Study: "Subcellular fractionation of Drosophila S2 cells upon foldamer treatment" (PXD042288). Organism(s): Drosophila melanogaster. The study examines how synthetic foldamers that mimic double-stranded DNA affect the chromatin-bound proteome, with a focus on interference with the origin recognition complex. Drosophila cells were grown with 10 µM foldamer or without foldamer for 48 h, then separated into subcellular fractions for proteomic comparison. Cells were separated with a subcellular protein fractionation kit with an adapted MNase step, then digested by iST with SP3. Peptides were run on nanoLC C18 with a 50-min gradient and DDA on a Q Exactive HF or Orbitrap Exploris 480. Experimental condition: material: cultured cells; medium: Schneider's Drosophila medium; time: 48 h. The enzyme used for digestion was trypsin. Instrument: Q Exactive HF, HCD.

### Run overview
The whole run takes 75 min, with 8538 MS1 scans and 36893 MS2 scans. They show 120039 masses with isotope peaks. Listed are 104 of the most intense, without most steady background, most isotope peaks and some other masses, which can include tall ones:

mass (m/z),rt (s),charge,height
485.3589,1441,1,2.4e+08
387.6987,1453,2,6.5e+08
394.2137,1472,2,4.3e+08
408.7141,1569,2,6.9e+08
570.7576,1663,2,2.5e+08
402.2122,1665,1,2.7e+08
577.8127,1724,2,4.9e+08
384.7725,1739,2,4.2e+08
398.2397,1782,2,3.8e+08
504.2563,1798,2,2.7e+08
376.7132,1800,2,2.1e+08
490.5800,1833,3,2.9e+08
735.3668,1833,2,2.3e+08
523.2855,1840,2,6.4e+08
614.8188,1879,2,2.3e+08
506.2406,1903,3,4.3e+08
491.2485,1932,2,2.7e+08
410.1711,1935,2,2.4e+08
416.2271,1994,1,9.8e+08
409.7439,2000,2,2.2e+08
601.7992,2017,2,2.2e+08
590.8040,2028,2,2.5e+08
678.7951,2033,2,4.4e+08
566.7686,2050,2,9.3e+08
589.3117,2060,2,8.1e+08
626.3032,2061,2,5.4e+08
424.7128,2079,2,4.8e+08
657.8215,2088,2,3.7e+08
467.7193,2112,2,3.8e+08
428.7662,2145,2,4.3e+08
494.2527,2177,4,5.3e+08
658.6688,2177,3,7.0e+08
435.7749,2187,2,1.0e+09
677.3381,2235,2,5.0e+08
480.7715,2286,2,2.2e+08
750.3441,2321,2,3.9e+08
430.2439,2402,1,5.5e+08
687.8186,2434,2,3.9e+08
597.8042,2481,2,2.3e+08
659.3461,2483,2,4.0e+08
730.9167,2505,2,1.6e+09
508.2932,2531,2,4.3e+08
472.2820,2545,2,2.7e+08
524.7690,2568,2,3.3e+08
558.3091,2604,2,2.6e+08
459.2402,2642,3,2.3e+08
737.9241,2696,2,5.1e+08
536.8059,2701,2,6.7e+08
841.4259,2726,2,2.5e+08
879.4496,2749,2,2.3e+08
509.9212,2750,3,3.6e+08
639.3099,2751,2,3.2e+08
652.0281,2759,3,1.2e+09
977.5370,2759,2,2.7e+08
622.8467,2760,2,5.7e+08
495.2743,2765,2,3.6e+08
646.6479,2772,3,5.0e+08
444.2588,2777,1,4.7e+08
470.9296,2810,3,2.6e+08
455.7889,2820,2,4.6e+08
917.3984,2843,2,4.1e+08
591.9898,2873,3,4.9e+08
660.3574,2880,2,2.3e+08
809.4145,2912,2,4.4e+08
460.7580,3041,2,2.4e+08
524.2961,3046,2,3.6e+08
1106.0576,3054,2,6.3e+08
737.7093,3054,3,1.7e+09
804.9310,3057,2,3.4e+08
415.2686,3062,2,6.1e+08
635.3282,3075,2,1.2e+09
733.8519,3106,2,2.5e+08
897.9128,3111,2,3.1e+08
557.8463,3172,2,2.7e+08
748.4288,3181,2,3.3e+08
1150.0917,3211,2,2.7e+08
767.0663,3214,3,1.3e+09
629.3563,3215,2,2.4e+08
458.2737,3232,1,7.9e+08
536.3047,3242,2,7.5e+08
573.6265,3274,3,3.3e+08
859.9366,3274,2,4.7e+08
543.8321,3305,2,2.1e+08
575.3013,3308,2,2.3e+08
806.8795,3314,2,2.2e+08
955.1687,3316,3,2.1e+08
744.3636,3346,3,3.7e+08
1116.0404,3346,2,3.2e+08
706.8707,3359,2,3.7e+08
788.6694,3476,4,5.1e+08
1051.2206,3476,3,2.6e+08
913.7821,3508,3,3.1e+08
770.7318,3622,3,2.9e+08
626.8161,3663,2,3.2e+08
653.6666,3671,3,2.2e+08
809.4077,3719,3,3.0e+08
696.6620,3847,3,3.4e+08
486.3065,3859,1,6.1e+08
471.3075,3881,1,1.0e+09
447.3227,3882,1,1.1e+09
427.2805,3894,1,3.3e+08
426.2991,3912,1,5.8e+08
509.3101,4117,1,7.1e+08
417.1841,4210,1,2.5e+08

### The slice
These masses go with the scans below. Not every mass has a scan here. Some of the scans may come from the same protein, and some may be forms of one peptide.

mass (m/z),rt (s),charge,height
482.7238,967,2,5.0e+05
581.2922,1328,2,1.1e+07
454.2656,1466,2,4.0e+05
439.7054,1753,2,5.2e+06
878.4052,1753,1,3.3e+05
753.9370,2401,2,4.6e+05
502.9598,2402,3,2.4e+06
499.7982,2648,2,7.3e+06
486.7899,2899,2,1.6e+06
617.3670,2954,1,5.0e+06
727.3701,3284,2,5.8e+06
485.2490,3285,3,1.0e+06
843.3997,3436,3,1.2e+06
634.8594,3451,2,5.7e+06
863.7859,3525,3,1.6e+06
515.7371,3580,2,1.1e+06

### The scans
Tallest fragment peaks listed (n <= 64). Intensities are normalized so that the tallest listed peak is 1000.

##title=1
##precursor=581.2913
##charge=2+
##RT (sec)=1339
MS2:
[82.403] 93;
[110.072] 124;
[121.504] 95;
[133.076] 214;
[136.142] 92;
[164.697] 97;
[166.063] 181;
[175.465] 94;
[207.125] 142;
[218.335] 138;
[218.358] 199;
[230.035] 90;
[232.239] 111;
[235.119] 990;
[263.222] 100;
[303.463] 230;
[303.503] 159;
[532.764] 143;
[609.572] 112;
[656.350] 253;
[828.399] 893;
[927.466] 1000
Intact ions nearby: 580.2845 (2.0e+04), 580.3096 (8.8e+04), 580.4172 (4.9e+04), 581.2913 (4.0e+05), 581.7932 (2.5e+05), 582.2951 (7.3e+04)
Proposed peptides:
  PHVGDSASVHR (confidence 0.90)
From: Small ribosomal subunit protein uS10 (RpS20, P55828)
Annotation:
| m/z | ion |
|---|---|
| 110.072 | H immonium |
| 207.125 | a2+ |
| 235.119 | b2+ |
| 532.764 | y10++ |
| 656.350 | y6+ |
| 828.399 | y8+ |
| 927.466 | y9+ |

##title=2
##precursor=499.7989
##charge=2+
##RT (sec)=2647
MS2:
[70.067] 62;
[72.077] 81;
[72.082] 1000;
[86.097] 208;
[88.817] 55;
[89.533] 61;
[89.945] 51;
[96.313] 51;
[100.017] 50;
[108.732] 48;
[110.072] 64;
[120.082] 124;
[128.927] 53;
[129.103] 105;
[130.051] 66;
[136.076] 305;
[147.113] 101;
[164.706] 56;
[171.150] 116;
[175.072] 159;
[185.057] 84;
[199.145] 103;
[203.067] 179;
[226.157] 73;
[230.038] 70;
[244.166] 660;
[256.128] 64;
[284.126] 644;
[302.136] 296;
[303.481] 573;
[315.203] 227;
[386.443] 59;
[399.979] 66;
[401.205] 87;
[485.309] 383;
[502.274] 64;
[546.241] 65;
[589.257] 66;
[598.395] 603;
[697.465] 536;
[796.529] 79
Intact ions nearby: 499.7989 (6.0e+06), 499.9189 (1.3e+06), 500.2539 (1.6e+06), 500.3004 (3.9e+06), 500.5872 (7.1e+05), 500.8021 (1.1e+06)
Proposed peptides:
  DSVVIGLAPK (confidence 0.99)
From: Haloacid dehalogenase-like hydrolase domain-containing protein 2 (15010468, Q9VLM9)
Annotation:
| m/z | ion |
|---|---|
| 70.067 | P immonium |
| 72.082 | V immonium |
| 86.097 | L/I immonium |
| 129.103 | y1-H2O+ |
| 147.113 | y1+ |
| 171.150 | int. VV-CO |
| 175.072 | a2+ |
| 185.057 | b2-H2O+ |
| 199.145 | int. VV |
| 203.067 | b2+ |
| 226.157 | y2-H2O+ |
| 244.166 | y2+ |
| 284.126 | b3-H2O+ |
| 302.136 | b3+ |
| 315.203 | y3+ |
| 401.205 | b4+ |
| 485.309 | y5+ |
| 598.395 | y6+ |
| 697.465 | y7+ |
| 796.529 | y8+ |

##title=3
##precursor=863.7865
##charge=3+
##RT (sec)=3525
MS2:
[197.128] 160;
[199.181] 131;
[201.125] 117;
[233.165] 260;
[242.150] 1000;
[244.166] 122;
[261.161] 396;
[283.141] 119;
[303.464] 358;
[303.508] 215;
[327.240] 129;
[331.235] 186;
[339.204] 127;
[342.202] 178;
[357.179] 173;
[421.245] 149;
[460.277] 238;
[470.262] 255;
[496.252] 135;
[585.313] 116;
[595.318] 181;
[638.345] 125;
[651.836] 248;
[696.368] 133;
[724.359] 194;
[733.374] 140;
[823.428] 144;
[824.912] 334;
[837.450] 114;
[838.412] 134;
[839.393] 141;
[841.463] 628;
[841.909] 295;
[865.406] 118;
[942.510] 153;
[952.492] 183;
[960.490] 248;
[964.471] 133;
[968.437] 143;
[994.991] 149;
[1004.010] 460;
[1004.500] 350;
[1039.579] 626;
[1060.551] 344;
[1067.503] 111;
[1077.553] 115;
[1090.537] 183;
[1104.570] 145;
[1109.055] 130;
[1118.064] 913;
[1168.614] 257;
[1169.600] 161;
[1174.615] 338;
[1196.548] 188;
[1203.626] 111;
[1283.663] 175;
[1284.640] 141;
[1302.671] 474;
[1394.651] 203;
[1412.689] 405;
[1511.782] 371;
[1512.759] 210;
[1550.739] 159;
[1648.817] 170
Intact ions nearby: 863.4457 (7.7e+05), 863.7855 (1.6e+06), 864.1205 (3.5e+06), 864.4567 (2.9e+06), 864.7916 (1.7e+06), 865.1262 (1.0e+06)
Proposed peptides:
  GALIDLSGTLHVEDEPTPNAVEALK (confidence 0.99)
From: Haloacid dehalogenase-like hydrolase domain-containing protein 2 (15010468, Q9VLM9)
Annotation:
| m/z | ion |
|---|---|
| 201.125 | int. LS |
| 242.150 | b3+ |
| 283.141 | int. PNA |
| 331.235 | y3+ |
| 342.202 | int. LID |
| 421.245 | y8++ |
| 460.277 | y4+ |
| 470.262 | b5+ |
| 824.912 | y15++ |
| 960.490 | y18++ |
| 994.991 | y19-H2O++ |
| 1004.010 | y19++ |
| 1039.579 | y10+ |
| 1060.551 | y20++ |
| 1109.055 | y21-H2O++ |
| 1118.064 | y21++ |
| 1168.614 | y11+ |
| 1174.615 | y22++ |
| 1283.663 | y12+ |
| 1412.689 | y13+ |
| 1511.782 | y14+ |
| 1648.817 | y15+ |

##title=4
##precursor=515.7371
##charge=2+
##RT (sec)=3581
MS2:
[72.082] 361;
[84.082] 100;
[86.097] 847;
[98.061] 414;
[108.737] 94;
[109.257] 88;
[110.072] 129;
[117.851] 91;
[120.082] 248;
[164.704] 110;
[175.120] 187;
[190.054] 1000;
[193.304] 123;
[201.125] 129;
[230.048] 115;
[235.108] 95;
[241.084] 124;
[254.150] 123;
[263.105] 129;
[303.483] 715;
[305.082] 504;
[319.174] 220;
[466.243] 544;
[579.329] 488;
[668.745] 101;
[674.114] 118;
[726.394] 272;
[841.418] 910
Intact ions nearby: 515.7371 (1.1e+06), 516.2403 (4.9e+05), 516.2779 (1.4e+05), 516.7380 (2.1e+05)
Proposed peptides:
  [+42.0106]-M[+15.9949]DFLFGSR (confidence 0.99)
From: MOB kinase activator-like 1 (mats, Q95RA8)
Annotation:
| m/z | ion |
|---|---|
| 86.097 | L/I immonium |
| 120.082 | F immonium |
| 175.120 | y1+ |
| 190.054 | b1+ |
| 235.108 | int. DF-CO |
| 241.084 | b2-CH4SO+ |
| 263.105 | int. DF |
| 305.082 | b2+ |
| 319.174 | y3+ |
| 466.243 | y4+ |
| 579.329 | y5+ |
| 726.394 | y6+ |
| 841.418 | y7+ |

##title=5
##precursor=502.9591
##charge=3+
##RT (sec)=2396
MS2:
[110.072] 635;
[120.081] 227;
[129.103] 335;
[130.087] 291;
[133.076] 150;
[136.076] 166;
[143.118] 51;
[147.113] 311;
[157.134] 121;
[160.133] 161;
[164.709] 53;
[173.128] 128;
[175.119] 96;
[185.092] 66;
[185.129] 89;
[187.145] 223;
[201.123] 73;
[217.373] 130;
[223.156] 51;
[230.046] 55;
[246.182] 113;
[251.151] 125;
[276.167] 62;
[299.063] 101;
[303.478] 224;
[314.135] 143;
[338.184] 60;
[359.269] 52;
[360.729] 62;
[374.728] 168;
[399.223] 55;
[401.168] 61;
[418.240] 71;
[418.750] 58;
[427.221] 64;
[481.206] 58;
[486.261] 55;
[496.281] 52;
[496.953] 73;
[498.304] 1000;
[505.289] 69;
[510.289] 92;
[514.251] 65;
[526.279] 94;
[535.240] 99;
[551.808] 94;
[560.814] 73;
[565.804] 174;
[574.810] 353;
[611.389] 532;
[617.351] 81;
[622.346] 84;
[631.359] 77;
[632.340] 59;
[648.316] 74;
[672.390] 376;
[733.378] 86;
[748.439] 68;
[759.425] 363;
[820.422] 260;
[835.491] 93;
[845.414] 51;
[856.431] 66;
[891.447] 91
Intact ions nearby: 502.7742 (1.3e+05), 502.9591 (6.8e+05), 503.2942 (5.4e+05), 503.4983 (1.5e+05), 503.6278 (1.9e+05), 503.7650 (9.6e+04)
Proposed peptides:
  RIIDLHSPSEIVK (confidence 0.99)
From: Small ribosomal subunit protein uS10 (RpS20, P55828)
Annotation:
| m/z | ion |
|---|---|
| 110.072 | H immonium |
| 129.103 | y1-H2O+ |
| 130.087 | y1-NH3+ |
| 147.113 | y1+ |
| 185.092 | int. SP |
| 223.156 | int. LH-CO |
| 246.182 | y2+ |
| 251.151 | int. LH |
| 314.135 | int. PSE |
| 338.184 | int. LHS |
| 359.269 | y3+ |
| 374.728 | b6++ |
| 401.168 | int. SPSE |
| 418.240 | b7++ |
| 427.221 | int. PSEI |
| 496.281 | y9-H2O++ |
| 496.953 | precursor-H2O+++ |
| 498.304 | b4+ |
| 505.289 | y9++ |
| 510.289 | b9++ |
| 565.804 | b10-H2O++ |
| 574.810 | b10++ |
| 611.389 | b5+ |
| 622.346 | b11-H2O++ |
| 631.359 | b11++ |
| 672.390 | y6+ |
| 748.439 | b6+ |
| 759.425 | y7+ |
| 835.491 | b7+ |

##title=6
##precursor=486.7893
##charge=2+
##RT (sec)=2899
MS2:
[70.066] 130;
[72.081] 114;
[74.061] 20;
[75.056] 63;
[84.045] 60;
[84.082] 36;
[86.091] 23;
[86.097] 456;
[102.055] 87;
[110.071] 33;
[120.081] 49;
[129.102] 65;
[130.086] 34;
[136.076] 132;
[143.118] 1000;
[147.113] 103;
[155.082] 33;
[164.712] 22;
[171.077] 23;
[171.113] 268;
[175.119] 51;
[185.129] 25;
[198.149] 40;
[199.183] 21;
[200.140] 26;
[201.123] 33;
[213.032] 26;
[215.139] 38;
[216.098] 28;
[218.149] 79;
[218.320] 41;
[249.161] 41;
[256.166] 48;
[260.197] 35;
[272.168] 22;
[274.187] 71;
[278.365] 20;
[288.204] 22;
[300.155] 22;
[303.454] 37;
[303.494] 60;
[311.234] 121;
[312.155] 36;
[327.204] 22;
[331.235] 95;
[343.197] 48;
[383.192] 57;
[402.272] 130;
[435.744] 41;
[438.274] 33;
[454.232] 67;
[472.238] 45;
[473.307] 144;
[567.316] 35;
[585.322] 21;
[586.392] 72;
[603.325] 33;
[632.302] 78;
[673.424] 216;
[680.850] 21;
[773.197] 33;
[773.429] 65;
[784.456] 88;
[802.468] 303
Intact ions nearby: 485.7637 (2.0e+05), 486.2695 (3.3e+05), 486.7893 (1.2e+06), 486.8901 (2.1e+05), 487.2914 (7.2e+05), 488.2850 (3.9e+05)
Proposed peptides:
  GIESLAALAK (confidence 0.99)
From: Centromere/kinetochore protein zw10 (Zw10, Q9W4X9)
Annotation:
| m/z | ion |
|---|---|
| 84.045 | E-H2O immonium |
| 84.082 | K-NH3 immonium |
| 86.097 | L/I immonium |
| 102.055 | E immonium |
| 129.102 | y1-H2O+ |
| 130.086 | y1-NH3+ |
| 143.118 | a2+ |
| 147.113 | y1+ |
| 171.113 | b2+ |
| 185.129 | int. LA |
| 200.140 | y2-H2O+ |
| 201.123 | y2-NH3+ |
| 218.149 | y2+ |
| 256.166 | int. LAA |
| 300.155 | b3+ |
| 327.204 | int. AALA |
| 331.235 | y3+ |
| 343.197 | int. SLAA |
| 402.272 | y4+ |
| 473.307 | y5+ |
| 586.392 | y6+ |
| 673.424 | y7+ |
| 784.456 | y8-H2O+ |
| 802.468 | y8+ |

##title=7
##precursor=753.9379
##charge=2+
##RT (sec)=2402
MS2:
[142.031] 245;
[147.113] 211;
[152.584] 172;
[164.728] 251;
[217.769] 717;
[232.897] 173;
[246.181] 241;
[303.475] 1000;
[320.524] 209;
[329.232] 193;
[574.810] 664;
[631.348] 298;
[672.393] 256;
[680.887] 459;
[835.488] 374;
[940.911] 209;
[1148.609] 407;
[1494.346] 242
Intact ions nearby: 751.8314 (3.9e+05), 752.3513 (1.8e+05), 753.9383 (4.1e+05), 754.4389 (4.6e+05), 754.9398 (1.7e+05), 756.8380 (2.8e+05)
The same neutral mass as scan 5, in a different charge state and at about the same time. The peaks in common include that scan's b7+, b10++, b11++, y1+, y2+ and y6+.
Proposed peptides:
  RIIDLHSPSEIVK (confidence 0.90)
From: Small ribosomal subunit protein uS10 (RpS20, P55828)
Annotation:
| m/z | ion |
|---|---|
| 147.113 | y1+ |
| 246.181 | y2+ |
| 574.810 | b10++ |
| 631.348 | b11++ |
| 672.393 | y6+ |
| 680.887 | b12++ |
| 835.488 | b7+ |
| 1148.609 | b10+ |

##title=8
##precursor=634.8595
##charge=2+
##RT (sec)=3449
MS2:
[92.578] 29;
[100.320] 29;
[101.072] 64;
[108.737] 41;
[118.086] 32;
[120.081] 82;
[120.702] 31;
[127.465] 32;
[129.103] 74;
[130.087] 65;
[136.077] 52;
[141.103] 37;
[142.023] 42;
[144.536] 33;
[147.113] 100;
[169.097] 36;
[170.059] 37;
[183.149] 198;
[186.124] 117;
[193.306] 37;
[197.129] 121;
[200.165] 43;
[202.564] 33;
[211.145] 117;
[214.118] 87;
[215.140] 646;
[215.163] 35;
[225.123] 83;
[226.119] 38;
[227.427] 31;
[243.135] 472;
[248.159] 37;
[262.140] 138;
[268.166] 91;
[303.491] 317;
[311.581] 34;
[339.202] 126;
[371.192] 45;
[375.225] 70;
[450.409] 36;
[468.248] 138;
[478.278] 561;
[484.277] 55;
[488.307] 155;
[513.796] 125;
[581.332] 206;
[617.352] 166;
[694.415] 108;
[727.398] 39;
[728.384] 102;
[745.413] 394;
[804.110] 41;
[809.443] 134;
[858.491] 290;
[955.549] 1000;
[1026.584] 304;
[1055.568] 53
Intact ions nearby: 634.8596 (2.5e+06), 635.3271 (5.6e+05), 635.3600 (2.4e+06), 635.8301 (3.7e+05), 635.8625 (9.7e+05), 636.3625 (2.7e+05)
Proposed peptides:
  ELAPLQELIDK (confidence 0.99)
From: MOB kinase activator-like 1 (mats, Q95RA8)
Annotation:
| m/z | ion |
|---|---|
| 101.072 | Q immonium |
| 129.103 | y1-H2O+ |
| 130.087 | y1-NH3+ |
| 141.103 | int. AP-CO |
| 147.113 | y1+ |
| 169.097 | int. AP |
| 183.149 | int. PL-CO |
| 211.145 | int. PL |
| 215.140 | a2+ |
| 225.123 | b2-H2O+ |
| 243.135 | b2+ |
| 262.140 | y2+ |
| 339.202 | int. PLQ |
| 371.192 | int. LQE |
| 375.225 | y3+ |
| 468.248 | int. PLQE |
| 478.278 | y8++ |
| 484.277 | int. LQEL |
| 488.307 | y4+ |
| 513.796 | y9++ |
| 581.332 | int. PLQEL |
| 617.352 | y5+ |
| 694.415 | int. PLQELI |
| 727.398 | y6-H2O+ |
| 728.384 | y6-NH3+ |
| 745.413 | y6+ |
| 858.491 | y7+ |
| 955.549 | y8+ |
| 1026.584 | y9+ |

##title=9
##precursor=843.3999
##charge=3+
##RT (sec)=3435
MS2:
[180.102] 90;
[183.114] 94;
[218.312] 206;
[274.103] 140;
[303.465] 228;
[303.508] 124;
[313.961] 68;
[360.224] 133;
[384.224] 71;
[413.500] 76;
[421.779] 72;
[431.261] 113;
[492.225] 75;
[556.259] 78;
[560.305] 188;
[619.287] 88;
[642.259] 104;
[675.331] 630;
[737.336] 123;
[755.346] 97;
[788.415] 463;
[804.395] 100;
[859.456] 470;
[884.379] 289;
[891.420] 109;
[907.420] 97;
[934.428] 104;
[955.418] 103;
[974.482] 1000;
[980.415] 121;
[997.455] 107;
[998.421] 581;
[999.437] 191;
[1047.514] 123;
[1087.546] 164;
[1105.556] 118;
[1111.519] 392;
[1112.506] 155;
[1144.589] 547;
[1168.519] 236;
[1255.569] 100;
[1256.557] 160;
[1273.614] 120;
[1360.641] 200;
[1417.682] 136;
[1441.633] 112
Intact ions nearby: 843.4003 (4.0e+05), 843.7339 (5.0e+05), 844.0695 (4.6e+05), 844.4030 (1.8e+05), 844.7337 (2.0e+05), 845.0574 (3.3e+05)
Proposed peptides:
  EIHDM[+15.9949]LENLGSEGLDALDEANVK (confidence 0.99)
From: Centromere/kinetochore protein zw10 (Zw10, Q9W4X9)
Annotation:
| m/z | ion |
|---|---|
| 274.103 | int. GSE |
| 360.224 | y3+ |
| 431.261 | y4+ |
| 556.259 | b9++ |
| 560.305 | y5+ |
| 619.287 | b11-H2O++ |
| 642.259 | b5+ |
| 675.331 | y6+ |
| 737.336 | b6-H2O+ |
| 755.346 | b6+ |
| 788.415 | y7+ |
| 859.456 | y8+ |
| 884.379 | b7+ |
| 934.428 | b8-CH4SO+ |
| 974.482 | y9+ |
| 980.415 | b8-H2O+ |
| 998.421 | b8+ |
| 1047.514 | b9-CH4SO+ |
| 1087.546 | y10+ |
| 1111.519 | b9+ |
| 1144.589 | y11+ |
| 1168.519 | b10+ |
| 1255.569 | b11+ |
| 1273.614 | y12+ |
| 1360.641 | y13+ |
| 1417.682 | y14+ |
| 1441.633 | b13+ |

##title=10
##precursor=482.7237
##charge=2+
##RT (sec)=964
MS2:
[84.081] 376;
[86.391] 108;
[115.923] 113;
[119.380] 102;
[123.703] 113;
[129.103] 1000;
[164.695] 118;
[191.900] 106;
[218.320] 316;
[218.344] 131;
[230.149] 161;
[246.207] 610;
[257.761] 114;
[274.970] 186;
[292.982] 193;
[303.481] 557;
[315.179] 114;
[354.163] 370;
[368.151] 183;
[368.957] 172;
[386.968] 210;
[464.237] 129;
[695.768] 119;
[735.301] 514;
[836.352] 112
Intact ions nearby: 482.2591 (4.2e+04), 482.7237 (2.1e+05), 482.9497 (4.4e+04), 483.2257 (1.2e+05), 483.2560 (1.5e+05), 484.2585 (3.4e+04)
Proposed peptides:
  KTPC[+58.0055]GEGSK (confidence 0.90)
From: Small ribosomal subunit protein uS10 (RpS20, P55828)
Annotation:
| m/z | ion |
|---|---|
| 84.081 | K-NH3 immonium |
| 129.103 | y1-H2O+ |
| 230.149 | b2+ |
| 368.151 | y7++ |
| 735.301 | y7+ |
| 836.352 | y8+ |

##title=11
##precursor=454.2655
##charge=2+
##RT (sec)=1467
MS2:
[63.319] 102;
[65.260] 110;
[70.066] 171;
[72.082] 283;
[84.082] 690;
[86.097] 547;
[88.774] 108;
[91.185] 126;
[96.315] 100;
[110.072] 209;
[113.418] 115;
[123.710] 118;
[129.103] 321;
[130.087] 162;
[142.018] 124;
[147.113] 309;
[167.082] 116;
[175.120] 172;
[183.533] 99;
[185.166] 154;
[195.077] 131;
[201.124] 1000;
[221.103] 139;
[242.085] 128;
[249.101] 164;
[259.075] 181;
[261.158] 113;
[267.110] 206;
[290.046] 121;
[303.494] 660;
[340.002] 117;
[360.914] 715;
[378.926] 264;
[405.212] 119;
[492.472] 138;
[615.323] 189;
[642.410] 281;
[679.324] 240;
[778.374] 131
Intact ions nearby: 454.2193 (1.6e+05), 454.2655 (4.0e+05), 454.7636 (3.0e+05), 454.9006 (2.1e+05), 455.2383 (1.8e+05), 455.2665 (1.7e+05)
Proposed peptides: unidentified

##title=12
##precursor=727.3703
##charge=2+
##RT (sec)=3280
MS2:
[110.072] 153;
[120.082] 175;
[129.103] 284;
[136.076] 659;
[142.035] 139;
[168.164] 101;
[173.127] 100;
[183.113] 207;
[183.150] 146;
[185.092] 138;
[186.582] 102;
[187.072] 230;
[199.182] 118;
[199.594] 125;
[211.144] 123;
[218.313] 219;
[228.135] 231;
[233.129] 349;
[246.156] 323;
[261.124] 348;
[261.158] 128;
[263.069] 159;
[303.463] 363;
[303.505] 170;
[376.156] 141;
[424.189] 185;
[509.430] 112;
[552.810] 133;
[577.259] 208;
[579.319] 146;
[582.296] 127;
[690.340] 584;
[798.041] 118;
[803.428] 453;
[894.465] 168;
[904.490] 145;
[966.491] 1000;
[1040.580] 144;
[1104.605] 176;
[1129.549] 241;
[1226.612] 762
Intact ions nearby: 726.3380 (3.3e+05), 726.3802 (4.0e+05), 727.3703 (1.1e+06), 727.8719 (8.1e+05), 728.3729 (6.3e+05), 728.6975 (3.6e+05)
Proposed peptides:
  LNPYYILSEDAR (confidence 0.99)
From: Haloacid dehalogenase-like hydrolase domain-containing protein 2 (15010468, Q9VLM9)
Annotation:
| m/z | ion |
|---|---|
| 136.076 | Y immonium |
| 187.072 | int. DA |
| 228.135 | b2+ |
| 233.129 | int. PY-CO |
| 246.156 | y2+ |
| 261.124 | int. PY |
| 424.189 | int. PYY |
| 577.259 | y5+ |
| 690.340 | y6+ |
| 803.428 | y7+ |
| 966.491 | y8+ |
| 1129.549 | y9+ |
| 1226.612 | y10+ |

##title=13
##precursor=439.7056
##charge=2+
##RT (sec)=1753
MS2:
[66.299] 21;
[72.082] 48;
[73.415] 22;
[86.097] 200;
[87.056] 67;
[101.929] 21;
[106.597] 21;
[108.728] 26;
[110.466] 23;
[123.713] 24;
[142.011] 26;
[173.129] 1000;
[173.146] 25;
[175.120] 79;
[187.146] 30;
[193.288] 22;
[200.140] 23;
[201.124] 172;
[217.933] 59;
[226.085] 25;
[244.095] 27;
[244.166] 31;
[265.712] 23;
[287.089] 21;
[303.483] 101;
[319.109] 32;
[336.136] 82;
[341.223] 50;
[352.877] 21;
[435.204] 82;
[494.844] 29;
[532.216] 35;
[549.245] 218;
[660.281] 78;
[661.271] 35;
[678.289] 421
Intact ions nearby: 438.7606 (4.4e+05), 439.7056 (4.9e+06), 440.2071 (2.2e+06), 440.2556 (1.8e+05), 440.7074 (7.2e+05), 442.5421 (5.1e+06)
Proposed peptides:
  SLENVC[+58.0055]R (confidence 0.90)
From: Small ribosomal subunit protein uS10 (RpS20, P55828)
Annotation:
| m/z | ion |
|---|---|
| 72.082 | V immonium |
| 86.097 | L/I immonium |
| 87.056 | N immonium |
| 173.129 | a2+ |
| 175.120 | y1+ |
| 201.124 | b2+ |
| 226.085 | int. EN-H2O |
| 244.095 | int. EN |
| 319.109 | y2-NH3+ |
| 336.136 | y2+ |
| 435.204 | y3+ |
| 532.216 | y4-NH3+ |
| 549.245 | y4+ |
| 660.281 | y5-H2O+ |
| 661.271 | y5-NH3+ |
| 678.289 | y5+ |

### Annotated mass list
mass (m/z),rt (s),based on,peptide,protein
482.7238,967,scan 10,KTPC[+58.0055]GEGSK,RpS20
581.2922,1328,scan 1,PHVGDSASVHR,RpS20
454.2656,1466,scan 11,not assigned,-
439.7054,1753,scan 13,SLENVC[+58.0055]R,RpS20
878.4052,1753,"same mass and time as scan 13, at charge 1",SLENVC[+58.0055]R,RpS20
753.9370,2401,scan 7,RIIDLHSPSEIVK,RpS20
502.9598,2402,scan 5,RIIDLHSPSEIVK,RpS20
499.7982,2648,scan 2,DSVVIGLAPK,Haloacid dehalogenase-like hydrolase domain-containing protein 2 (Q9VLM9)
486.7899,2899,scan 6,GIESLAALAK,Zw10
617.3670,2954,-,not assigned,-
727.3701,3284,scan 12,LNPYYILSEDAR,Haloacid dehalogenase-like hydrolase domain-containing protein 2 (Q9VLM9)
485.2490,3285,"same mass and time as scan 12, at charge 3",LNPYYILSEDAR,Haloacid dehalogenase-like hydrolase domain-containing protein 2 (Q9VLM9)
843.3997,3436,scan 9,EIHDM[+15.9949]LENLGSEGLDALDEANVK,Zw10
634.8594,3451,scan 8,ELAPLQELIDK,mats
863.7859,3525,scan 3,GALIDLSGTLHVEDEPTPNAVEALK,Haloacid dehalogenase-like hydrolase domain-containing protein 2 (Q9VLM9)
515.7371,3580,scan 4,[+42.0106]-M[+15.9949]DFLFGSR,mats

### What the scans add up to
- Scans 1, 5, 7, 10 and 13: 4 peptides of Small ribosomal subunit protein uS10 (RpS20, P55828). These scans cover residues 11-21, 33-39, 69-77 and 89-101 of its 120 residues.
- Scans 2, 3 and 12: 3 peptides of Haloacid dehalogenase-like hydrolase domain-containing protein 2 (15010468, Q9VLM9). These scans cover residues 5-29, 84-95 and 108-117 of its 255 residues.
- Scans 4 and 8: 2 peptides of MOB kinase activator-like 1 (mats, Q95RA8). These scans cover residues 1-8 and 200-210 of its 219 residues.
- Scans 6 and 9: 2 peptides of Centromere/kinetochore protein zw10 (Zw10, Q9W4X9). These scans cover residues 77-99 and 526-535 of its 721 residues.